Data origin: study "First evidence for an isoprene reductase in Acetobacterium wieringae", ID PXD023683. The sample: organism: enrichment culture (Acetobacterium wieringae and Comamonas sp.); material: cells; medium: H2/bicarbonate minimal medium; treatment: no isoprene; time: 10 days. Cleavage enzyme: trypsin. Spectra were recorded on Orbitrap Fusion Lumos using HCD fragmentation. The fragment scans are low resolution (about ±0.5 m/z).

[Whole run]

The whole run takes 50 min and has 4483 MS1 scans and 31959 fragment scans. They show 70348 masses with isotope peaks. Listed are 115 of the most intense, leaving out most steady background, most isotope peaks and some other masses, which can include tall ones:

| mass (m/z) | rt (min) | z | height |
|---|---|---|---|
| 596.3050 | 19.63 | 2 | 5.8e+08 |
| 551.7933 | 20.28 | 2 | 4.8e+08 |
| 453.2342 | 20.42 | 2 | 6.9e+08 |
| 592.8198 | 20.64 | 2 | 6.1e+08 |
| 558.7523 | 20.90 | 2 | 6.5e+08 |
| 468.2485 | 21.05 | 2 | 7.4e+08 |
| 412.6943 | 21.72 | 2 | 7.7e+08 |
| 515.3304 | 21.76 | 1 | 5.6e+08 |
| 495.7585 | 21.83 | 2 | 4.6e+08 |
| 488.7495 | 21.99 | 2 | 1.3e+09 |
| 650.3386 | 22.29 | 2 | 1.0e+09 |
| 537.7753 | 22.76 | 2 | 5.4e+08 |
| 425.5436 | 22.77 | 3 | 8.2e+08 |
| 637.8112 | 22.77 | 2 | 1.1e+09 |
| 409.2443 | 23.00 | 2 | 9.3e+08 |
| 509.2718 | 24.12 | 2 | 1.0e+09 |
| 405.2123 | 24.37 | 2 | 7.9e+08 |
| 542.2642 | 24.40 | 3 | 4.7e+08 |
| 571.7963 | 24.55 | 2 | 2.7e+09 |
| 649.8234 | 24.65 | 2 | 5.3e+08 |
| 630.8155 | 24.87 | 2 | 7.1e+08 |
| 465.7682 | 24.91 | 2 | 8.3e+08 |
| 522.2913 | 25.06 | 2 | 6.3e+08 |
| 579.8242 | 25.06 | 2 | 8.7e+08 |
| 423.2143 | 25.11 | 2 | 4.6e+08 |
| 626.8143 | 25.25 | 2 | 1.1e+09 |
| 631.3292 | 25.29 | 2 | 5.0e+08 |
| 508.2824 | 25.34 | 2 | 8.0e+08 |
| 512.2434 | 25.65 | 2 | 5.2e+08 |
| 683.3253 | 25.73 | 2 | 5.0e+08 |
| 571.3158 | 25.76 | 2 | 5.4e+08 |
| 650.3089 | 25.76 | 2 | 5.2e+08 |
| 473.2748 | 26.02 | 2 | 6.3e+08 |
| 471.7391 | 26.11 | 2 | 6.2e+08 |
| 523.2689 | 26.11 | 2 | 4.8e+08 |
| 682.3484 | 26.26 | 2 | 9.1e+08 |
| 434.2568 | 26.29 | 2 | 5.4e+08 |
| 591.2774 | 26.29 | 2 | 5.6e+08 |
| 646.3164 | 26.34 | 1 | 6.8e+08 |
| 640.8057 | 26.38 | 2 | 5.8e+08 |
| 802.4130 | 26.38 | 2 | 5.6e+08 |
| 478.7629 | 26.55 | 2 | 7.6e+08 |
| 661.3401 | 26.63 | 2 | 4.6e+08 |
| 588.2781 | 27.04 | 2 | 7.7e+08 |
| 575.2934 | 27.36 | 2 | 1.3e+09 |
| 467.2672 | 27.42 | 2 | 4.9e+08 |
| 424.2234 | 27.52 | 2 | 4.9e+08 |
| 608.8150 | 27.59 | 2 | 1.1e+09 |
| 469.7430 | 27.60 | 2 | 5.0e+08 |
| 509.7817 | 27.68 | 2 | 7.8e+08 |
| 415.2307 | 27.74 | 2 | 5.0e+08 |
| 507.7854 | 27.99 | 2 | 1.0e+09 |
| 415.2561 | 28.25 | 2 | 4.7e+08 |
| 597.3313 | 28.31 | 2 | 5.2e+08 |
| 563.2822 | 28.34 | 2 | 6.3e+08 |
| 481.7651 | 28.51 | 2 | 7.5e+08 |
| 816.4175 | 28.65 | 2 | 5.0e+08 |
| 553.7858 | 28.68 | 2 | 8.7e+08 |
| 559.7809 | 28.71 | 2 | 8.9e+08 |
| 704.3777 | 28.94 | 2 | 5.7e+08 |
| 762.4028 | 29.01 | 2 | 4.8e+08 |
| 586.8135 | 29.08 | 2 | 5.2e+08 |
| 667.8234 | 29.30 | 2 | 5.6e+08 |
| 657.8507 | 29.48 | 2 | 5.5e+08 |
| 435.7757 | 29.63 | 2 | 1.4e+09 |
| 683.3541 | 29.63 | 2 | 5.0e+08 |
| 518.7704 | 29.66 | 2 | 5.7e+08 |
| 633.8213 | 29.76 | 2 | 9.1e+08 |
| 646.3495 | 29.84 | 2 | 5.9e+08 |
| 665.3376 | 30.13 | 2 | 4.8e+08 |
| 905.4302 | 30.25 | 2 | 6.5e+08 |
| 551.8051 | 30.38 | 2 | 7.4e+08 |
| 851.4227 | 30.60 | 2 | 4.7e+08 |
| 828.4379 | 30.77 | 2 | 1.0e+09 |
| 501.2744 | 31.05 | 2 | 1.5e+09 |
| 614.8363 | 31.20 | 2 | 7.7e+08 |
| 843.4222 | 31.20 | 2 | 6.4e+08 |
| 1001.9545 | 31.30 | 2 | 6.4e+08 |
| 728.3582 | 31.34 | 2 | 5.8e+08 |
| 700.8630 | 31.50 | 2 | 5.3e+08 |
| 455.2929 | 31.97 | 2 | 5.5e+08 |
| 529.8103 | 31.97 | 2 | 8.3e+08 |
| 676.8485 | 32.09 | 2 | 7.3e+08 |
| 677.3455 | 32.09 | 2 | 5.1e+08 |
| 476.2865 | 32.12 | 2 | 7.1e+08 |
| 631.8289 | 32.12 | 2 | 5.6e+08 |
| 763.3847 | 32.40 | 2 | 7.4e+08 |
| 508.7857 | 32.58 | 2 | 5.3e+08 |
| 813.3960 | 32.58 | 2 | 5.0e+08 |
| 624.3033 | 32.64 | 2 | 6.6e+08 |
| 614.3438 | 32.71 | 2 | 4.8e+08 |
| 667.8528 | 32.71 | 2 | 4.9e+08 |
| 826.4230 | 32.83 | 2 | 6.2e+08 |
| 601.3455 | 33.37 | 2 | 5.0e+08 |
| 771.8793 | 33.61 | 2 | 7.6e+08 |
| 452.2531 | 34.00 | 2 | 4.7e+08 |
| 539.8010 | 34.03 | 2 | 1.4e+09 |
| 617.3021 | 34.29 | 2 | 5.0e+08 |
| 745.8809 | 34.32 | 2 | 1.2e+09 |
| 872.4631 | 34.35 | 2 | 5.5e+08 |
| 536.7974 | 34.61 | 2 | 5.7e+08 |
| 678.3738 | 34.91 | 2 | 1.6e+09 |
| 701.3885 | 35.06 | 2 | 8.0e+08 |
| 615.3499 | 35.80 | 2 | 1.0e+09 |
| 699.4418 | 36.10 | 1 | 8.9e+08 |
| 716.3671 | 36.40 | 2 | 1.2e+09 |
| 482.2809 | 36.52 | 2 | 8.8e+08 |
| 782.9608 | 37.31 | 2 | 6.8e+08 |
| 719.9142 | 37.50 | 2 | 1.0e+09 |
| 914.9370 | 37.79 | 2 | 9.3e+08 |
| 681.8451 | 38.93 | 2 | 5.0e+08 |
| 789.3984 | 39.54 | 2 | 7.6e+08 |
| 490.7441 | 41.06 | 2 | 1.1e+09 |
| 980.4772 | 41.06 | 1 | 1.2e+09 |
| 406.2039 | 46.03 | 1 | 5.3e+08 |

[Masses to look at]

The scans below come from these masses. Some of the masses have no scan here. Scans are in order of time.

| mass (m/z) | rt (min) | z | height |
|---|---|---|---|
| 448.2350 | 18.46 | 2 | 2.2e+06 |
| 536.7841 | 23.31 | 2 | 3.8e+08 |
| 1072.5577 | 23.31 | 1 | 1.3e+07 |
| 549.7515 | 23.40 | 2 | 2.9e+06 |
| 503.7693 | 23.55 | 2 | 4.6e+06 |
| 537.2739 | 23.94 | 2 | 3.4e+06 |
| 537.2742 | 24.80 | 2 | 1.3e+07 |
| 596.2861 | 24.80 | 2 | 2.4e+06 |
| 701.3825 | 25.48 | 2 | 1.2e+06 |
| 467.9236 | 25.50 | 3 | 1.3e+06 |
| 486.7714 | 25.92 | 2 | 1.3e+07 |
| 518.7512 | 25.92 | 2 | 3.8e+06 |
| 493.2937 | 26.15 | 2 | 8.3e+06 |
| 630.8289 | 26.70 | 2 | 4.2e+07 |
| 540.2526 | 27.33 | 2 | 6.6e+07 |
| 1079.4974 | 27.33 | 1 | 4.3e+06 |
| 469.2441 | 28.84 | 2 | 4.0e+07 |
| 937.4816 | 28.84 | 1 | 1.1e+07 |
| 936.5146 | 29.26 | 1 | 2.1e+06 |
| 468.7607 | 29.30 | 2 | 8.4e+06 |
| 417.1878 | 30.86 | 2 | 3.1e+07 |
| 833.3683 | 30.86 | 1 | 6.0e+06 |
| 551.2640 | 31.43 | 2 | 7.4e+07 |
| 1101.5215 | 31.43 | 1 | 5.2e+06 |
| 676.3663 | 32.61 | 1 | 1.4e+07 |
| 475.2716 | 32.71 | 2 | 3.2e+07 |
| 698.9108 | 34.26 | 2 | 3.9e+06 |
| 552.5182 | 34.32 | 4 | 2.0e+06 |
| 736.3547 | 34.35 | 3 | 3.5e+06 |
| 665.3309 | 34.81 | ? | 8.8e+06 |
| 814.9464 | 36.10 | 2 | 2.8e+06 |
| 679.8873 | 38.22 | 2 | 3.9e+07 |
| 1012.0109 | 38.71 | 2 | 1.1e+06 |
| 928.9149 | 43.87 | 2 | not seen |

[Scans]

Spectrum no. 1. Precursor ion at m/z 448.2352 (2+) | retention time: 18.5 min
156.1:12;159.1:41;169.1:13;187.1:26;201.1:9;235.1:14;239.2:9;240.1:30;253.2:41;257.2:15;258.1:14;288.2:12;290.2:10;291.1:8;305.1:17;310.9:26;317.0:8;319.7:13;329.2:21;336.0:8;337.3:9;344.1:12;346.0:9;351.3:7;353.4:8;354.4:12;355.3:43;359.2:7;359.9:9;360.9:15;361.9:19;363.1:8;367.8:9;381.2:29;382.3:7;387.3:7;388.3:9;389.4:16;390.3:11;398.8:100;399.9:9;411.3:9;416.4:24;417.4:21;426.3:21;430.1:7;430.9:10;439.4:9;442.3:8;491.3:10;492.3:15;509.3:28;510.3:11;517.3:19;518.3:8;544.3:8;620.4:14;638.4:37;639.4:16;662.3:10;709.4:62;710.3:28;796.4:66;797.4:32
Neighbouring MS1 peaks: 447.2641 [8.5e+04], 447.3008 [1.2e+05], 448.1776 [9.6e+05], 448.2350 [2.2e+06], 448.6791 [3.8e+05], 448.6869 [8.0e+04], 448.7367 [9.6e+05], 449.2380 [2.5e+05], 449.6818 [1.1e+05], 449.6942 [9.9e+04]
First choice: VSAEQKPH
Conf.: 0.99
Ion assignments:
mz,ion
398.8,y7(2+)
796.4,y7
709.4,y6
355.3,y6(2+)
159.1,a2
253.2,y2
638.4,y5
797.4,y7 13C
240.1,b3-18
381.2,y3
710.3,y6 13C
509.3,y4
187.1,b2
639.4,y5 13C
492.3,y4-17
620.4,y5-18
319.7,y5(2+)
169.1,b2-18
156.1,y1
510.3,y4 13C
439.4,precursor-18(2+)
387.3,b4
382.3,y3 13C
359.2,a4

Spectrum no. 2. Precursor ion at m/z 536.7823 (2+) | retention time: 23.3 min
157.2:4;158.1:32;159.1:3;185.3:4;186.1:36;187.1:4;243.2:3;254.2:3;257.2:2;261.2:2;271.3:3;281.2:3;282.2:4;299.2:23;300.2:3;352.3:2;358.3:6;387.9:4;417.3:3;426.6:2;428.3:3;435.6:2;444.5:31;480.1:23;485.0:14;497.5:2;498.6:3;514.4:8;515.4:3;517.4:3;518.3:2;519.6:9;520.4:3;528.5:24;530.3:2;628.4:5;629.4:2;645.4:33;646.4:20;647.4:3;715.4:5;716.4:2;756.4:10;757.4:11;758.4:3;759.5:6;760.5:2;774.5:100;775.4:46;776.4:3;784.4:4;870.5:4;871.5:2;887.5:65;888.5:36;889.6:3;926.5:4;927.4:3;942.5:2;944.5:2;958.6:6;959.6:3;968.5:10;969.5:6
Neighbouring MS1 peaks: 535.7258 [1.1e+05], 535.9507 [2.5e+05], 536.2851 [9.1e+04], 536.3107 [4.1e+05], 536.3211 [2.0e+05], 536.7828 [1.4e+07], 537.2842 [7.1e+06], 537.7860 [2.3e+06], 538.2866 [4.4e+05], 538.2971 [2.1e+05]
First choice: NAIEMRPNK
Conf.: 0.99
Ion assignments:
mz,ion
774.5,y6
887.5,y7
775.4,y6 13C
888.5,y7 13C
186.1,b2
645.4,y5
158.1,a2
444.5,y7(2+)
480.1,y8(2+)
299.2,b3
757.4,y6-17
756.4,y6-18
514.4,y4
358.3,y3
958.6,y8
715.4,b6
628.4,y5-17
870.5,y7-17
784.4,a7
926.5,b8
387.9,y6(2+)
282.2,b3-17
281.2,b3-18
243.2,y2-18
428.3,b4
758.4,y6-17 13C
959.6,y8 13C
927.4,b8 13C
271.3,a3
515.4,y4 13C
629.4,y5-17 13C
716.4,b6 13C
261.2,y2
871.5,y7-17 13C

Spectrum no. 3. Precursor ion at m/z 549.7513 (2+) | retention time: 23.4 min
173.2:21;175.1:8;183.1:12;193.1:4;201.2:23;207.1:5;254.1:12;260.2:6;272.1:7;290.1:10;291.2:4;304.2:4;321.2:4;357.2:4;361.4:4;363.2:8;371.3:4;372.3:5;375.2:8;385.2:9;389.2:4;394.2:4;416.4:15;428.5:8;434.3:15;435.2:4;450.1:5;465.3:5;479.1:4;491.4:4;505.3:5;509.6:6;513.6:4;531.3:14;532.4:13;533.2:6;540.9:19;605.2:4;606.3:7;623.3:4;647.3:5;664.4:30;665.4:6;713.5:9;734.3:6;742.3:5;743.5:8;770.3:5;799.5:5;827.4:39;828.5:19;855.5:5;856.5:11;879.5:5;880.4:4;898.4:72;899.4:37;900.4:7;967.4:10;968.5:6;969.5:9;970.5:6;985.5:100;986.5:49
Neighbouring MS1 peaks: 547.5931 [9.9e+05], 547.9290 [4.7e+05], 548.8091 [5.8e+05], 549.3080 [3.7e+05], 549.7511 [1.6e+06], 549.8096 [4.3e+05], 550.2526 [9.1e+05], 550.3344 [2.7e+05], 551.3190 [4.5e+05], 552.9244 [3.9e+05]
First choice: ISAYDDASEK
Conf.: 0.99
Ion assignments:
mz,ion
985.5,y9
898.4,y8
986.5,y9 13C
827.4,y7
899.4,y8 13C
664.4,y6
201.2,b2
173.2,a2
828.5,y7 13C
540.9,precursor-18(2+)
416.4,y4-18
434.3,y4
531.3,y5-18
183.1,b2-18
254.1,b3-18
967.4,y9-18
363.2,y3
272.1,b3
665.4,b6
968.5,y9-18 13C

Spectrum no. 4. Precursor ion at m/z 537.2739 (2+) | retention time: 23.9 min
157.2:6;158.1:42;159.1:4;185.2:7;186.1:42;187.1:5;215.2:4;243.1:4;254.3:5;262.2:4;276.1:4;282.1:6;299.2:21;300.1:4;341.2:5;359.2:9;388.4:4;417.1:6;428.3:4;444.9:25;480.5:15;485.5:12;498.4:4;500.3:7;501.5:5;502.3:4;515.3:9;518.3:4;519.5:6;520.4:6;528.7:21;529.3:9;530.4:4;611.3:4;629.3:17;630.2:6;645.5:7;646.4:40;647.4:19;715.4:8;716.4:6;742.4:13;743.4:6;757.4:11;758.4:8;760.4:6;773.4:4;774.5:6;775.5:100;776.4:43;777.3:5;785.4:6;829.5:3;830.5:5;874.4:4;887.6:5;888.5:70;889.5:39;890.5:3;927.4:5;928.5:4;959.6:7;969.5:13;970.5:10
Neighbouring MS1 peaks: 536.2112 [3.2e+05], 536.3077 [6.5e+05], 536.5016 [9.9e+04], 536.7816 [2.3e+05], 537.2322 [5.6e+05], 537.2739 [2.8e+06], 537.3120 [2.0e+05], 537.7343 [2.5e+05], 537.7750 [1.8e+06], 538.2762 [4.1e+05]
Relative to scan 2, the neutral mass is about 0.98 Da heavier. The peaks in common include scan 2's b2, b3, b4, b6, y6(2+), y7(2+) and y8(2+).
First choice: NAIEMRPN(deam)K
Conf.: 0.95
Ion assignments:
mz,ion
775.5,y6
888.5,y7
776.4,y6 13C
158.1,a2
186.1,b2
646.4,y5
889.5,y7 13C
444.9,y7(2+)
299.2,b3
647.4,y5 13C
629.3,y5-17
480.5,y8(2+)
757.4,y6-18
359.2,y3
515.3,y4
715.4,b6
959.6,y8
630.2,y5-17 13C
282.1,b3-17
927.4,b8
341.2,y3-18
388.4,y6(2+)
262.2,y2
428.3,b4
928.5,b8 13C

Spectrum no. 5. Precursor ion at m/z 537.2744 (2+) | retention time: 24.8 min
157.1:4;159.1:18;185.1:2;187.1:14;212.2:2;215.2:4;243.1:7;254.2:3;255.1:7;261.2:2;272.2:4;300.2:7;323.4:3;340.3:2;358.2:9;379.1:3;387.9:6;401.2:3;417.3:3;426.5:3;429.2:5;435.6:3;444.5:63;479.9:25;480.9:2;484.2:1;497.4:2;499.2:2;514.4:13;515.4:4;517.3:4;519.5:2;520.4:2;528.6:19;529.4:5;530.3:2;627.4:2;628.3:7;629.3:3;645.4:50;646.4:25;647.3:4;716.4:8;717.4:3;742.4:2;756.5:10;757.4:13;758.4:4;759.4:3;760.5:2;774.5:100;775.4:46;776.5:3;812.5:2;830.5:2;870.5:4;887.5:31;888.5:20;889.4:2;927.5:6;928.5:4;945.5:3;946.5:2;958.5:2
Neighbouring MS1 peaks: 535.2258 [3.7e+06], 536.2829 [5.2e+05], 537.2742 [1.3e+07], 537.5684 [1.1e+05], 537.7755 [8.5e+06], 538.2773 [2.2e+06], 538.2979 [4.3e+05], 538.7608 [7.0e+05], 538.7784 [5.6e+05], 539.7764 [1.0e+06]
The same precursor as scan 4. A modification may sit on another residue here, which would move the fragments between the two sites. Recurring here: scan 4's b8, y6(2+) and y7(2+).
First choice: N(deam)AIEMRPNK
Conf.: 0.99
Ion assignments:
mz,ion
774.5,y6
444.5,y7(2+)
645.4,y5
775.4,y6 13C
887.5,y7
479.9,y8(2+)
646.4,y5 13C
888.5,y7 13C
528.6,precursor-18(2+)
159.1,a2
187.1,b2
757.4,y6-17
514.4,y4
756.5,y6-18
358.2,y3
716.4,b6
300.2,b3
628.3,y5-17
243.1,y2-18
387.9,y6(2+)
927.5,b8
429.2,b4
758.4,y6-17 13C
272.2,a3
515.4,y4 13C
870.5,y7-17
928.5,b8 13C
717.4,b6 13C
323.4,y5(2+)
401.2,a4
629.3,y5-17 13C
261.2,y2
958.5,y8

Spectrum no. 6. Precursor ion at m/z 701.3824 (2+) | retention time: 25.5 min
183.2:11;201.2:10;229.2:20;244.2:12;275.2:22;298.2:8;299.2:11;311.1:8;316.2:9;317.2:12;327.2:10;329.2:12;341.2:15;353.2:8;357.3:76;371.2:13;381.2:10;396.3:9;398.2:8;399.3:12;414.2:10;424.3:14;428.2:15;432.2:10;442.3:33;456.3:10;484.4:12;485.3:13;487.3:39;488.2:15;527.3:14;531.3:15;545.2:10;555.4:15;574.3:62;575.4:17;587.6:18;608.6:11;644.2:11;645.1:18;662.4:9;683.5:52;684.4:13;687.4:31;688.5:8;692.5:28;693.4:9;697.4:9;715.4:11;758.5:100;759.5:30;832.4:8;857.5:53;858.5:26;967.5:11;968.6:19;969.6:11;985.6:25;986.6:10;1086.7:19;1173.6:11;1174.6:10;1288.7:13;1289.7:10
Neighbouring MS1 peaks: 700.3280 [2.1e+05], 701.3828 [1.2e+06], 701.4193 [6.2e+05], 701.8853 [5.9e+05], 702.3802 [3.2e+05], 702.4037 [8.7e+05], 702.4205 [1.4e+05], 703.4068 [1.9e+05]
First choice: IDSTQVAISPDKK
Conf.: 0.99
Ion assignments:
mz,ion
758.5,y7
574.3,y5
857.5,y8
487.3,y4
687.4,y6
759.5,y7 13C
692.5,precursor-18(2+)
858.5,y8 13C
985.6,y9
275.2,y2
229.2,b2
1086.7,y10
968.6,y9-17
587.6,y11(2+)
645.1,y12(2+)
575.4,y5 13C
488.2,y4 13C
527.3,b5-18
1288.7,y12
399.3,b4-18
1173.6,y11
969.6,y9-17 13C
715.4,b7
1174.6,y11 13C
201.2,a2
545.2,b5
986.6,y9 13C
1289.7,y12 13C
316.2,b3
697.4,b7-18
688.5,y6 13C
298.2,b3-18

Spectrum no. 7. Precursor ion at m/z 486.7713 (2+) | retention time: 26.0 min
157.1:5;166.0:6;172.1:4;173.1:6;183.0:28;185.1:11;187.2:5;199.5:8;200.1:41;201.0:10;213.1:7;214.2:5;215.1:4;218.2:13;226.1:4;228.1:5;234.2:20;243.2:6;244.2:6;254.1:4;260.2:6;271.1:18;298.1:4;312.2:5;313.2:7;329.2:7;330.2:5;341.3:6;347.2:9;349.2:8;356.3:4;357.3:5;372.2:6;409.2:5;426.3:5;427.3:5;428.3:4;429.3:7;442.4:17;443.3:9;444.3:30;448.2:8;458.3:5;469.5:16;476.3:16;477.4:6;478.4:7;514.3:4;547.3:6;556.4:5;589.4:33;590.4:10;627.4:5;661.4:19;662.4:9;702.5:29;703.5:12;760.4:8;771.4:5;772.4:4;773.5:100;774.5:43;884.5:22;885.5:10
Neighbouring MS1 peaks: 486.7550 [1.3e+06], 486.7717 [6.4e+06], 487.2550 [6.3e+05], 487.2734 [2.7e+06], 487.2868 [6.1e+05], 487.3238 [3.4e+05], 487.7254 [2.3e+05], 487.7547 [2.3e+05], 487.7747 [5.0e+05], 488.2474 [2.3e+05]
First choice: AQAIIEEAK
Conf.: 0.98
Ion assignments:
mz,ion
773.5,y7
774.5,y7 13C
200.1,b2
589.4,y5
702.5,y6
183.0,b2-17
884.5,y8-17
271.1,b3
442.4,y8-18(2+)
476.3,y4
218.2,y2
703.5,y6 13C
885.5,y8-17 13C
590.4,y5 13C
347.2,y3
329.2,y3-18
243.2,a3
477.4,y4 13C
458.3,y4-18
172.1,a2
356.3,a4
254.1,b3-17

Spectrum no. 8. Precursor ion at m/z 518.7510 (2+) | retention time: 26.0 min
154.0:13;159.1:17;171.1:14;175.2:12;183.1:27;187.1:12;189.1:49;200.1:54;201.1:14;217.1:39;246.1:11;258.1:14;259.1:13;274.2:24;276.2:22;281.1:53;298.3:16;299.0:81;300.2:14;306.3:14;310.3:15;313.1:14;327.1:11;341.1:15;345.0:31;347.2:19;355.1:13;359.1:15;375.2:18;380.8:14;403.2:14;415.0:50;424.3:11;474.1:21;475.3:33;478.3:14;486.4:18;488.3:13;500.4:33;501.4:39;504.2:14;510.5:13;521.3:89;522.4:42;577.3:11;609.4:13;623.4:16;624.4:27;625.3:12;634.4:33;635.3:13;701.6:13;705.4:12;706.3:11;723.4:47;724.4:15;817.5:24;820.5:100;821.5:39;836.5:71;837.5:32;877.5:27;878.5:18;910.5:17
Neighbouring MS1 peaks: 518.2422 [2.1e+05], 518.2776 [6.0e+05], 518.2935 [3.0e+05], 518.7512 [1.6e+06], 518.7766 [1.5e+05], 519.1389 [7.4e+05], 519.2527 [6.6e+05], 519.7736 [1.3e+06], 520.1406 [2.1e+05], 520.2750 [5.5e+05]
First choice: SEGEIPNYK
Conf.: 0.99
Ion assignments:
mz,ion
820.5,y7
521.3,y4
189.1,a2
522.4,y4 13C
821.5,y7 13C
217.1,b2
475.3,y8(2+)
634.4,y5
274.2,b3
375.2,a4
310.3,y2
504.2,y4-17
403.2,b4
488.3,a5
635.3,y5 13C
424.3,y3
246.1,a3

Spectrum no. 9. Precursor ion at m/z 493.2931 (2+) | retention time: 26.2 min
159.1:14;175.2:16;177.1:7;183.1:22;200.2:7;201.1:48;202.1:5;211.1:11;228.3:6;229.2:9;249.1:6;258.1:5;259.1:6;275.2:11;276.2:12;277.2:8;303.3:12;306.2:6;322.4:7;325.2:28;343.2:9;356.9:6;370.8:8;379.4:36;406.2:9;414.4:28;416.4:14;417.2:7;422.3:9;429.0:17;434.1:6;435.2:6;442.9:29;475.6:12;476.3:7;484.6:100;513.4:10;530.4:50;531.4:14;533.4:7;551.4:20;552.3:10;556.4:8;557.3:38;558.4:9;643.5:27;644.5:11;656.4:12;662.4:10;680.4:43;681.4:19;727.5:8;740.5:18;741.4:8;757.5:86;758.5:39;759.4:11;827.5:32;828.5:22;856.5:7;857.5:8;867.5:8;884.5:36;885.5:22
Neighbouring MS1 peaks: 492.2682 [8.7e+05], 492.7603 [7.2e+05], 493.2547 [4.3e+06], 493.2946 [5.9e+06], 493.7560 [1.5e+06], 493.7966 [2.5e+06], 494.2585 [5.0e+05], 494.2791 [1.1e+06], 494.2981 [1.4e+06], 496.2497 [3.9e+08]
First choice: EVNLNIKR
Conf.: 0.95
Ion assignments:
mz,ion
484.6,precursor-18(2+)
757.5,y6
530.4,y4
201.1,a2
758.5,y6 13C
379.4,y6(2+)
325.2,b3-18
643.5,y5
740.5,y6-17
429.0,y7(2+)
175.2,y1
531.4,y4 13C
416.4,y3
303.3,y2
211.1,b2-18
644.5,y5 13C
513.4,y4-17
229.2,b2
343.2,b3
741.4,y6-17 13C
322.4,y5(2+)
856.5,y7

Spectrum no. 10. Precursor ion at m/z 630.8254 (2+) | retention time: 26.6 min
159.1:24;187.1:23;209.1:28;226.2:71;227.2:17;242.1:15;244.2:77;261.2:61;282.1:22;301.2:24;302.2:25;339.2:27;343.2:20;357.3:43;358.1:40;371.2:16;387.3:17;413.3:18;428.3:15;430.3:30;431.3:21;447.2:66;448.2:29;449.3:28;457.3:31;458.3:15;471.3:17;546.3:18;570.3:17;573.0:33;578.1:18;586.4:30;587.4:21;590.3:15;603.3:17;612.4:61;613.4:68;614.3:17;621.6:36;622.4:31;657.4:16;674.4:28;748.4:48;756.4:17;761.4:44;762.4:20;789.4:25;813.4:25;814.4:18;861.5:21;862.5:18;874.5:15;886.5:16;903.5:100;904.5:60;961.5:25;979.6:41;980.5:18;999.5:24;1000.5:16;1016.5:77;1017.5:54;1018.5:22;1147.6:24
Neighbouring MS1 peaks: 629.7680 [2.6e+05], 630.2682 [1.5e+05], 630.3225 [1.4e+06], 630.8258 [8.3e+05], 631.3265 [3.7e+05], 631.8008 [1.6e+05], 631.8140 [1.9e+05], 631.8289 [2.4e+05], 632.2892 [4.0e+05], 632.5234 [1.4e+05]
First choice: DKINDQVWNK as its M+1 isotope
Conf.: 0.99
Ion assignments:
mz,ion
903.5,y7
244.2,b2
1016.5,y8
226.2,b2-18
447.2,y3
261.2,y2
904.5,y7 13C
1017.5,y8 13C
357.3,b3
621.6,precursor-18(2+)
573.0,y9(2+)
586.4,b5
674.4,y5
339.2,b3-18
789.4,y6
813.4,b7
999.5,b8
159.1,imm. W
546.3,y4
471.3,b4
886.5,y7-17
657.4,y5-17
1000.5,b8 13C

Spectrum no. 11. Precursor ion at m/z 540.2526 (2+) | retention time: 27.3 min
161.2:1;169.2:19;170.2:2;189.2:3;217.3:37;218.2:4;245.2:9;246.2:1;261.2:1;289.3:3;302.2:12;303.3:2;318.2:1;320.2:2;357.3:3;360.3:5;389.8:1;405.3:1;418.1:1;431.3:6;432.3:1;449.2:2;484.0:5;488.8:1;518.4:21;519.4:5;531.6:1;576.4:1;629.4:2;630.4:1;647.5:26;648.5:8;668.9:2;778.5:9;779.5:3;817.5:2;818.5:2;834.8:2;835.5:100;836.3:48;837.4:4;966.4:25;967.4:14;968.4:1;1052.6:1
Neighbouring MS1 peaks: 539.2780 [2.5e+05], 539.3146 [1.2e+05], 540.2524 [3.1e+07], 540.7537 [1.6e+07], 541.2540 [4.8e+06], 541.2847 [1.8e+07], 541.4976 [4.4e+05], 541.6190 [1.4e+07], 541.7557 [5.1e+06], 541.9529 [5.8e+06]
First choice: IMGMESAAGGR
Conf.: 0.99
Ion assignments:
mz,ion
835.5,y9
836.3,y9 13C
217.3,a2
647.5,y7
966.4,y10
518.4,y6
967.4,y10 13C
302.2,b3
778.5,y8
245.2,b2
648.5,y7 13C
431.3,y5
360.3,y4
484.0,y10(2+)
519.4,y6 13C
779.5,y8 13C
289.3,y3
817.5,y9-18
432.3,y5 13C

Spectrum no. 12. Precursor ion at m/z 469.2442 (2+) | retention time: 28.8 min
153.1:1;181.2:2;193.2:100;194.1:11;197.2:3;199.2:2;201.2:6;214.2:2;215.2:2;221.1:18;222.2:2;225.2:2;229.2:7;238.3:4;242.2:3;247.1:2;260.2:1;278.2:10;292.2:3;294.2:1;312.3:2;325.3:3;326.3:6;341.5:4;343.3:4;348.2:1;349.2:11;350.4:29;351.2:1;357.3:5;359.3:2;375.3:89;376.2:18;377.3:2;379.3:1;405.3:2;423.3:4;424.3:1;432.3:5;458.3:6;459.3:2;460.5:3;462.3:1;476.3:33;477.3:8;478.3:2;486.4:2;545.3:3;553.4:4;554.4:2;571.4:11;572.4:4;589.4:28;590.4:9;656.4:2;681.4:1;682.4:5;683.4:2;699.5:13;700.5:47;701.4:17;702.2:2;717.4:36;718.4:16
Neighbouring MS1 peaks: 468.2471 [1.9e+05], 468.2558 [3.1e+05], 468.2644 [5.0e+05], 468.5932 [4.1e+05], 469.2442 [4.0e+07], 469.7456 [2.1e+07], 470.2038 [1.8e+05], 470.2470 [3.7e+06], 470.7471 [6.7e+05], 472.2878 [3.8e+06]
First choice: GYQLTPMK
Conf.: 0.99
Ion assignments:
mz,ion
193.2,a2
375.3,y3
700.5,y6-17
717.4,y6
476.3,y4
350.4,y6-18(2+)
589.4,y5
221.1,b2
376.2,y3 13C
701.4,y6-17 13C
718.4,y6 13C
699.5,y6-18
571.4,y5-18
349.2,b3
278.2,y2
590.4,y5 13C
477.3,y4 13C
458.3,y4-18
357.3,y3-18
460.5,precursor-18(2+)
545.3,b5-18

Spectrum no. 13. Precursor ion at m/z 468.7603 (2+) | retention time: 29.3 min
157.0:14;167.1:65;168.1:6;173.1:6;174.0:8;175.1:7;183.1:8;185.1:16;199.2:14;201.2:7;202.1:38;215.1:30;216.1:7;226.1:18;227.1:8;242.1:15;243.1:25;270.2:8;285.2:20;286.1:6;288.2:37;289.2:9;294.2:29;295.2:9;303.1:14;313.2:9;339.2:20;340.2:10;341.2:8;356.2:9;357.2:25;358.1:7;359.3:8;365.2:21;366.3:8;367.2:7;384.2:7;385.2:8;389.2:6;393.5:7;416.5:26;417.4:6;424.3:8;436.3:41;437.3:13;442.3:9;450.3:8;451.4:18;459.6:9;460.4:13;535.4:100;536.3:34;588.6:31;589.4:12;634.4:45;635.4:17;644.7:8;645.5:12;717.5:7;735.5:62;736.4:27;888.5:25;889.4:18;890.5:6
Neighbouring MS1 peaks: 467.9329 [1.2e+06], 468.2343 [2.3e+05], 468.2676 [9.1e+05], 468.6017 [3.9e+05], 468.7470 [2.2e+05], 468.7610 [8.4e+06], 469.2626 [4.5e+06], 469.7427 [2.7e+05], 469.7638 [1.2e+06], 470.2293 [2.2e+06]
First choice: SNTVVAAFK
Conf.: 0.99
Ion assignments:
mz,ion
535.4,y5
735.5,y7
634.4,y6
436.3,y4
202.1,b2
536.3,y5 13C
294.2,y2
736.4,y7 13C
365.2,y3
285.2,b3-18
635.4,y6 13C
185.1,b2-17
303.1,b3
437.3,y4 13C
174.0,a2
359.3,y7-18(2+)
385.2,b4-17
384.2,b4-18
717.5,y7-18

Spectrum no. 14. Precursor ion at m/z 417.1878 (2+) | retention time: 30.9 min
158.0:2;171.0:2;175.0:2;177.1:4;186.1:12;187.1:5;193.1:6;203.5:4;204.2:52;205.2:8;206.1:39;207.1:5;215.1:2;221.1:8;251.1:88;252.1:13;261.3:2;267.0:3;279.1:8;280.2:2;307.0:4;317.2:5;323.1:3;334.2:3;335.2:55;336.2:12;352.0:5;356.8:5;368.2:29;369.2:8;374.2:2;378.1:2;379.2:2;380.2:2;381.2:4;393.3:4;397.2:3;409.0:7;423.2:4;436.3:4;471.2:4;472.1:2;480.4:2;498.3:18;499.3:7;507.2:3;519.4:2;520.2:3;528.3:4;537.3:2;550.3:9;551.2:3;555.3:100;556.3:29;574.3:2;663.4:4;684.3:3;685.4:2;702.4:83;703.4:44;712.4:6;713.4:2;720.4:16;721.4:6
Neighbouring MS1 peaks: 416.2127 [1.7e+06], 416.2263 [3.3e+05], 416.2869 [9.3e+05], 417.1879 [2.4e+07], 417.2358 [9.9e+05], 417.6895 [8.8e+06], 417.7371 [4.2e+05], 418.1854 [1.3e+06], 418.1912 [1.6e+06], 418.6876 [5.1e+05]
First choice: MFGYMGK
Conf.: 0.99
Ion assignments:
mz,ion
555.3,y5
251.1,a2
702.4,y6
335.2,y3
204.2,y2
703.4,y6 13C
556.3,y5 13C
498.3,y4
336.2,b3
186.1,y2-18
279.1,b2
499.3,b4
317.2,y3-18
471.2,a4

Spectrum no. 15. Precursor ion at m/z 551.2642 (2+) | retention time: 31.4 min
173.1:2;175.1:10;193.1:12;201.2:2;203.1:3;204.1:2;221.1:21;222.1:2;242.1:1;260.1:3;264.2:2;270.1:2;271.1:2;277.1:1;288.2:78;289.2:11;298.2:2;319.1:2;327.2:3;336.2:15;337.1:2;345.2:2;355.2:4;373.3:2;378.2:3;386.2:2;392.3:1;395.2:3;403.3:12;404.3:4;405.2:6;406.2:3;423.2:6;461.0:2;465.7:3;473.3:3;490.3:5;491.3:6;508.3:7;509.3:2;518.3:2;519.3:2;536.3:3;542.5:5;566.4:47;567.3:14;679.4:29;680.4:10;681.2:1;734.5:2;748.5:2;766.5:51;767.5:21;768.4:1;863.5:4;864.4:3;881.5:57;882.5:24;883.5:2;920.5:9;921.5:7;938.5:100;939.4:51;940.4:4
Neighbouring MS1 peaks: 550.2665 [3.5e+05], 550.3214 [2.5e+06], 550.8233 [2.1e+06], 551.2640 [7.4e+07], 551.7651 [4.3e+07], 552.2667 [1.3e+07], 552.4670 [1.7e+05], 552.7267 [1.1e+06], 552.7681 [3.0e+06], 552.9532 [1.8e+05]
First choice: YGDSLYDIR
Conf.: 0.99
Ion assignments:
mz,ion
938.5,y8
288.2,y2
881.5,y7
766.5,y6
939.4,y8 13C
566.4,y4
679.4,y5
882.5,y7 13C
221.1,b2
767.5,y6 13C
336.2,b3
567.3,y4 13C
403.3,y3
193.1,a2
175.1,y1
680.4,y5 13C
920.5,y8-18
508.3,a5
423.2,b4
405.2,b4-18
542.5,precursor-18(2+)
404.3,y3 13C
863.5,y7-18
203.1,b2-18
395.2,a4
536.3,b5
518.3,b5-18
271.1,y2-17
748.5,y6-18

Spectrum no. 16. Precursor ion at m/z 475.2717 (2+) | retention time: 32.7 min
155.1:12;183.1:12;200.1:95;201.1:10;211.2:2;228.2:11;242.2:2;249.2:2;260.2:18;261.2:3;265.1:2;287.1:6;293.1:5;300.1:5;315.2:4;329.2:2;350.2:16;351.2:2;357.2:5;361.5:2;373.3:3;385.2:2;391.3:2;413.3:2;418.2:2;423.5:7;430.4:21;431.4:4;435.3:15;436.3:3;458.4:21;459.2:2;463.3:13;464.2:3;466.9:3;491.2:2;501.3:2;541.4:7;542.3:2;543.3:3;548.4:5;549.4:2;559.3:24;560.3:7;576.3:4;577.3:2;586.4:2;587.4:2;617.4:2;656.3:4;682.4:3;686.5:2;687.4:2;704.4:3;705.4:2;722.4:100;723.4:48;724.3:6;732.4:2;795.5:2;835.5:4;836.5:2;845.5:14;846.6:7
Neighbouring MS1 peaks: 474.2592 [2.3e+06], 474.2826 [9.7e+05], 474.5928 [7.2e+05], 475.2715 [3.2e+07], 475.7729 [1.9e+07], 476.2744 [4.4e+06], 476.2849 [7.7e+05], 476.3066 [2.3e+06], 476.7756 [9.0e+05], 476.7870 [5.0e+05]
First choice: NIYEGILK
Conf.: 0.99
Ion assignments:
mz,ion
722.4,y6
200.1,a2
723.4,y6 13C
559.3,y5
430.4,y4
260.2,y2
228.2,b2
541.4,y5-18
431.4,y4 13C
835.5,y7
704.4,y6-18
242.2,y2-18
836.5,y7 13C
413.3,y4-17

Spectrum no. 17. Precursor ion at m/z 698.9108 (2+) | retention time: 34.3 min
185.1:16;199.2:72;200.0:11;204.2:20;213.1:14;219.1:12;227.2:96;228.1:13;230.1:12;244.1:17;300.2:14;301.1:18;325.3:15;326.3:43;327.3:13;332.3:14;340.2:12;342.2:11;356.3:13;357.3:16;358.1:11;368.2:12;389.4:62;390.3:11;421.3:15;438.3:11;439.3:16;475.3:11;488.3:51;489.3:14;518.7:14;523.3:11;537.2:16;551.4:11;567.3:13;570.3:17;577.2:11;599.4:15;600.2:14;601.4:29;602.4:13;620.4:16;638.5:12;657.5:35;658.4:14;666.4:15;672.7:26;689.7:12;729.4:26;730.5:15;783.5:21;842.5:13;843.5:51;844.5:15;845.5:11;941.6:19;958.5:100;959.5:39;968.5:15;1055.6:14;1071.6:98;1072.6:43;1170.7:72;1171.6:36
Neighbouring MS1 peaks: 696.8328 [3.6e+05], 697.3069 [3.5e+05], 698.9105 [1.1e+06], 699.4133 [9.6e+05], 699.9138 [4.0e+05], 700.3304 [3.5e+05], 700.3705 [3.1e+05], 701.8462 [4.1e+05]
First choice: ILVLDNGAIVGQGK
Conf.: 0.99
Ion assignments:
mz,ion
958.5,y10
1071.6,y11
227.2,b2
1170.7,y12
199.2,a2
389.4,y4
843.5,y9
488.3,y5
1072.6,y11 13C
326.3,b3
959.5,y10 13C
1171.6,y12 13C
601.4,y6
729.4,y8
204.2,y2
439.3,b4
421.3,b4-18
730.5,y8 13C
844.5,y9 13C
332.3,y3
489.3,y5 13C
602.4,y6 13C
390.3,y4 13C

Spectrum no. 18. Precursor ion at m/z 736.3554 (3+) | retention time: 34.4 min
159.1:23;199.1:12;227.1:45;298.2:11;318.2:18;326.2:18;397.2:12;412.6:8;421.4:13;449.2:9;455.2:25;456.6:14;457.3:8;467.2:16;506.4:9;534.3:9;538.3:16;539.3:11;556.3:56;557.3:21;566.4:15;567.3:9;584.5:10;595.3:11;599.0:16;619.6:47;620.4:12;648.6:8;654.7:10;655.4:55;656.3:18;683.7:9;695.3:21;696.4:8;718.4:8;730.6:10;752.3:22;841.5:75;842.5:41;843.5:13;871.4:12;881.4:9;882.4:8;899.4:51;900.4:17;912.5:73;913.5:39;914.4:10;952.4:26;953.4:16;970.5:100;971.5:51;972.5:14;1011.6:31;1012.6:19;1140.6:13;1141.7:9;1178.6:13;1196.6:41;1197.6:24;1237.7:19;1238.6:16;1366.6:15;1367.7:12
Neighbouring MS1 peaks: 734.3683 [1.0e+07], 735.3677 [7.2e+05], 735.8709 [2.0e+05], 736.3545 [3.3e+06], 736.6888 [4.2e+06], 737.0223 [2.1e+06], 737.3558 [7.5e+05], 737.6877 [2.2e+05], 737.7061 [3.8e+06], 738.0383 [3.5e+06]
First choice: EAEHVEGFAPEVAWVTHGGGK
Conf.: 0.99
Ion assignments:
mz,ion
970.5,b9
841.5,y8
912.5,y9
556.3,y6
655.4,y7
971.5,b9 13C
899.4,b8
619.6,y12(2+)
842.5,y8 13C
1196.6,b11
913.5,y9 13C
1011.6,y10
952.4,b9-18
455.2,y5
1197.6,b11 13C
159.1,imm. W
752.3,b7
557.3,y6 13C
695.3,b6
1012.6,y10 13C
1237.7,y12
656.3,y7 13C
318.2,y4
900.4,b8 13C
599.0,b11(2+)
953.4,b9-18 13C
467.2,b4
1238.6,y12 13C
538.3,y6-18 or a5
566.4,b5
1366.6,b13
421.4,y8(2+)
1140.6,y11
1367.7,b13 13C
871.4,a8 or y17(2+)
654.7,y13(2+)
730.6,precursor-18(3+)
534.3,b10(2+)
506.4,y10(2+)
449.2,b4-18
881.4,b8-18
1141.7,y11 13C
683.7,b13(2+)
648.6,b12(2+)
696.4,b6 13C

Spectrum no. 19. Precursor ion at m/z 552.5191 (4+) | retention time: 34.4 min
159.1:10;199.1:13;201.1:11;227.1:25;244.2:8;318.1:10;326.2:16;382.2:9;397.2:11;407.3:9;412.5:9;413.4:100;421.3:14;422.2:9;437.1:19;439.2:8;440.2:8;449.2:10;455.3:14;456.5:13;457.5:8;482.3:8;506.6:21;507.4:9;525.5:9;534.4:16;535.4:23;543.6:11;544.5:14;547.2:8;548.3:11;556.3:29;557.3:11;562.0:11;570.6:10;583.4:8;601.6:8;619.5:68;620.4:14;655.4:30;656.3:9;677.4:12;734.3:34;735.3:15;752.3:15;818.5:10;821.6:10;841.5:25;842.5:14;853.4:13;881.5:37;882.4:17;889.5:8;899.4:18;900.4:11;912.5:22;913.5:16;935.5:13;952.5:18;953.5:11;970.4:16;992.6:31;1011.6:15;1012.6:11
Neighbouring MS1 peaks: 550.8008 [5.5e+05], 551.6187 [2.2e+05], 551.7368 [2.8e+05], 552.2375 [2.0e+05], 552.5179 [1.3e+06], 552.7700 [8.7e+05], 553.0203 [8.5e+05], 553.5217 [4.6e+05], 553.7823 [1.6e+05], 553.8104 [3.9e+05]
The same neutral mass as scan 18, in a different charge state and at about the same time. The peaks in common include scan 18's y6, y7, y8, y8(2+), y9, y10, y10(2+) and y12(2+).
First choice: EAEHVEGFAPEVAWVTHGGGK
Conf.: 0.99
Ion assignments:
mz,ion
413.4,y12(3+)
619.5,y12(2+)
881.5,b8-18
734.3,b7-18
655.4,y7
556.3,y6
841.5,y8
912.5,y9
506.6,y10(2+)
899.4,b8
882.4,b8-18 13C
534.4,b10(2+)
913.5,y9 13C
970.4,b9
1011.6,y10
752.3,b7
735.3,b7-18 13C
455.3,y5
421.3,y8(2+)
842.5,y8 13C
201.1,b2
557.3,y6 13C
900.4,b8 13C
1012.6,y10 13C
821.6,y16(2+)
449.2,b4-18
318.1,y4
159.1,imm. W
656.3,y7 13C
244.2,y3-17
439.2,a4

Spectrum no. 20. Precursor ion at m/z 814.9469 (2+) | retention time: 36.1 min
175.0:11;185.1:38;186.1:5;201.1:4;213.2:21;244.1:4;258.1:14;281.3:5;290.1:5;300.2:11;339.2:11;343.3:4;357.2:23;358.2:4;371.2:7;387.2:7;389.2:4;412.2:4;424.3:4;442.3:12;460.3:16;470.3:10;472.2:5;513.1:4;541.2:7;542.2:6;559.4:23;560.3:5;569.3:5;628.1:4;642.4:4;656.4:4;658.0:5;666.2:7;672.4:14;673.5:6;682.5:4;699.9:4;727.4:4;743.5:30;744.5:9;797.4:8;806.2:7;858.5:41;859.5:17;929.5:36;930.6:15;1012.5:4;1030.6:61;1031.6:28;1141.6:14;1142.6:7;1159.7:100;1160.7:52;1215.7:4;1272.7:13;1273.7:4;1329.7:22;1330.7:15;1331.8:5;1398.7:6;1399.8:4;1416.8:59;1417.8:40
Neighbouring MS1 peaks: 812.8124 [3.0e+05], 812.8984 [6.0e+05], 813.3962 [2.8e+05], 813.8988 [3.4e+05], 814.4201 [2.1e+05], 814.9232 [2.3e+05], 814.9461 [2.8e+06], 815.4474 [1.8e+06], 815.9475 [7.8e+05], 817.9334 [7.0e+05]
First choice: VISGIETADAIVAVDR
Conf.: 0.99
Ion assignments:
mz,ion
1159.7,y11
1030.6,y10
1416.8,y14
1160.7,y11 13C
858.5,y8
1417.8,y14 13C
185.1,a2
929.5,y9
743.5,y7
1031.6,y10 13C
357.2,b4
559.4,y5
1329.7,y13
213.2,b2
859.5,y8 13C
460.3,y4
1330.7,y13 13C
930.6,y9 13C
1141.6,y11-18
672.4,y6
1272.7,y12
442.3,a5
175.0,y1
339.2,b4-18
300.2,b3
470.3,b5
744.5,y7 13C
371.2,y3-18
673.5,y6 13C
1398.7,y14-18
560.3,y5 13C
290.1,y2
1012.5,y10-18
699.9,y14-18(2+)
682.5,b7-18
656.4,y13-18(2+)
389.2,y3
358.2,b4 13C
1273.7,y12 13C

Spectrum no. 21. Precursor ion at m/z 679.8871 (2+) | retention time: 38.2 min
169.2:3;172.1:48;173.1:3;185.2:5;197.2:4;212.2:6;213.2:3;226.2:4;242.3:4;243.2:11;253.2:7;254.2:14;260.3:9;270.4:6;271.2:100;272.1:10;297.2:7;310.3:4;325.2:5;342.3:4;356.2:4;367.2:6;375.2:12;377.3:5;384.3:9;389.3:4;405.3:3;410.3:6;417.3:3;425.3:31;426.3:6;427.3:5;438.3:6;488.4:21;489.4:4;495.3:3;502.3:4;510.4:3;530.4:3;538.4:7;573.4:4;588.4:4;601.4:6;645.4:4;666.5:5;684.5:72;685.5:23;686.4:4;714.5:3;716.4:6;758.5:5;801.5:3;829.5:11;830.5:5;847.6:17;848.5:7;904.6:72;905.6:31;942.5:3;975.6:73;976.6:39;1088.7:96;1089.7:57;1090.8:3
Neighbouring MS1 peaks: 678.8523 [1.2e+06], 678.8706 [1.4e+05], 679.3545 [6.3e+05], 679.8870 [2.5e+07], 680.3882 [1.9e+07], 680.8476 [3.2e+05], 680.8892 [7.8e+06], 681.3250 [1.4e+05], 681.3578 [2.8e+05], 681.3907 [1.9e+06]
First choice: NGVLAGYPVLDLK
Conf.: 0.99
Ion assignments:
mz,ion
271.2,b3
1088.7,y10
975.6,y9
684.5,y6
904.6,y8
1089.7,y10 13C
172.1,b2
976.6,y9 13C
905.6,y8 13C
685.5,y6 13C
488.4,y4
847.6,y7
254.2,b3-17
375.2,y3
829.5,y7-18
243.2,a3 or y2-17
260.3,y2
384.3,b4
253.2,b3-18
848.5,y7 13C
367.2,b4-17
438.3,b5-17
666.5,y6-18
489.4,y4 13C
242.3,y2-18
356.2,a4
495.3,b6-17

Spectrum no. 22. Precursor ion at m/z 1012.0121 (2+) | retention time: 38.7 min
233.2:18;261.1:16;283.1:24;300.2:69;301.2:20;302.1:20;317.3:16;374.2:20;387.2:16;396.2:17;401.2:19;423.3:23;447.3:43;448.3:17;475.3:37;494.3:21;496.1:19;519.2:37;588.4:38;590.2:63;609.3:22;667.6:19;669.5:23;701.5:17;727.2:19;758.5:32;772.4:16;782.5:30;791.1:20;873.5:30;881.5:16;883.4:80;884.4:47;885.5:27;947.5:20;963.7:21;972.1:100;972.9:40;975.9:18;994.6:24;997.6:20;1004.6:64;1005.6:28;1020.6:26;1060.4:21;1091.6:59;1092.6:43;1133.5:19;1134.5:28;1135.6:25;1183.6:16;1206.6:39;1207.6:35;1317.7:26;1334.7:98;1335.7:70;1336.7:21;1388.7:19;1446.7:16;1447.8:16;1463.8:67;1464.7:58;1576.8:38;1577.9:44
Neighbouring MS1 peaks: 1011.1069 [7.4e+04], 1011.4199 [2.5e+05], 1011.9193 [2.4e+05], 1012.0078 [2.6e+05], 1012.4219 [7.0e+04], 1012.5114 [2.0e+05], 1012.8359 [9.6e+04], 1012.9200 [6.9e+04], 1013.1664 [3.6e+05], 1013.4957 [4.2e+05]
First choice: DALFIEGADSPYTNIVAAR
Conf.: 0.90
Ion assignments:
mz,ion
1334.7,y13
1335.7,y13 13C
300.2,b3
1463.8,y14
1004.6,y9
1091.6,y10
1464.7,y14 13C
1577.9,y15 13C
447.3,b4
1092.6,y10 13C
1206.6,y11
1576.8,y15
1207.6,y11 13C
1005.6,y9 13C
1317.7,y13-17
283.1,b3-17
448.3,b4 13C
1447.8,y14-17 13C
1446.7,y14-17
317.3,y3

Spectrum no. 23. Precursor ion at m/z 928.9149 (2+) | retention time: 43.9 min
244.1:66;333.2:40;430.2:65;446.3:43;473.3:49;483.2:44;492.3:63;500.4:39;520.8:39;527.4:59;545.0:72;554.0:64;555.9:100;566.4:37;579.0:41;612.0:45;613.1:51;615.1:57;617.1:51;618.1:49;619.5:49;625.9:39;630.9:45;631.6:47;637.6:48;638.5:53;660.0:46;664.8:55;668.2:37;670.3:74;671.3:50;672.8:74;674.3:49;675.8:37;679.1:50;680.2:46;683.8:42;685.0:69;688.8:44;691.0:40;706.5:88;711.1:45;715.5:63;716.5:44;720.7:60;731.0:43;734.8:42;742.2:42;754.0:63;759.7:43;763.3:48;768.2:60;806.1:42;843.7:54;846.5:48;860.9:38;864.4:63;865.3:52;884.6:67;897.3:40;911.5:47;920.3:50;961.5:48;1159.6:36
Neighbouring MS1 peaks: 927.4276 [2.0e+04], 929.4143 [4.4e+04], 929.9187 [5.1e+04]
First choice: no peptide assigned

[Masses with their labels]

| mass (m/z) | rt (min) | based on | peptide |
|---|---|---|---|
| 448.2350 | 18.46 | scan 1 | VSAEQKPH |
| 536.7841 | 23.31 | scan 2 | NAIEMRPNK |
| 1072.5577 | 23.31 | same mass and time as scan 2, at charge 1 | NAIEMRPNK |
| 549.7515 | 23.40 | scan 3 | ISAYDDASEK |
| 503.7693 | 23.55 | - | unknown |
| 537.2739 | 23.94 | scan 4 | NAIEMRPN(deam)K |
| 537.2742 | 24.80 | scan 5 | N(deam)AIEMRPNK |
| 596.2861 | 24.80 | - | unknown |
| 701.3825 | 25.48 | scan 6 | IDSTQVAISPDKK |
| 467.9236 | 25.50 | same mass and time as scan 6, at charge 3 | IDSTQVAISPDKK |
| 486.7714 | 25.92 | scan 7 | AQAIIEEAK |
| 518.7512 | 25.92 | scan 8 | SEGEIPNYK |
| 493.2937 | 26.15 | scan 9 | EVNLNIKR |
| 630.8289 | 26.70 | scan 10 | DKINDQVWNK as its M+1 isotope |
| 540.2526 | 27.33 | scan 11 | IMGMESAAGGR |
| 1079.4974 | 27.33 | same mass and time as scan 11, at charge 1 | IMGMESAAGGR |
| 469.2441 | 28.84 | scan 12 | GYQLTPMK |
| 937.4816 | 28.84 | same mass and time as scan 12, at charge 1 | GYQLTPMK |
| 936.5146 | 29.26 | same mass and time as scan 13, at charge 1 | SNTVVAAFK |
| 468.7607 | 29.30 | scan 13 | SNTVVAAFK |
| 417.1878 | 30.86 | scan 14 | MFGYMGK |
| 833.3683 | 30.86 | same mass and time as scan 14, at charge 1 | MFGYMGK |
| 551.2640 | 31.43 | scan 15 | YGDSLYDIR |
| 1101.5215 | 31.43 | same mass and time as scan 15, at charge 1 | YGDSLYDIR |
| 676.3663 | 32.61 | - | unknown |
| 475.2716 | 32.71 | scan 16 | NIYEGILK |
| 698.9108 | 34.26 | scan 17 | ILVLDNGAIVGQGK |
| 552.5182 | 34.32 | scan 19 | EAEHVEGFAPEVAWVTHGGGK |
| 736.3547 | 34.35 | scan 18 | EAEHVEGFAPEVAWVTHGGGK |
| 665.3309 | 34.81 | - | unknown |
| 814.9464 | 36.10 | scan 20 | VISGIETADAIVAVDR |
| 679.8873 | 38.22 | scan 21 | NGVLAGYPVLDLK |
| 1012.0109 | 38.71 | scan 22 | DALFIEGADSPYTNIVAAR |
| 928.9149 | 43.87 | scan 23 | unknown |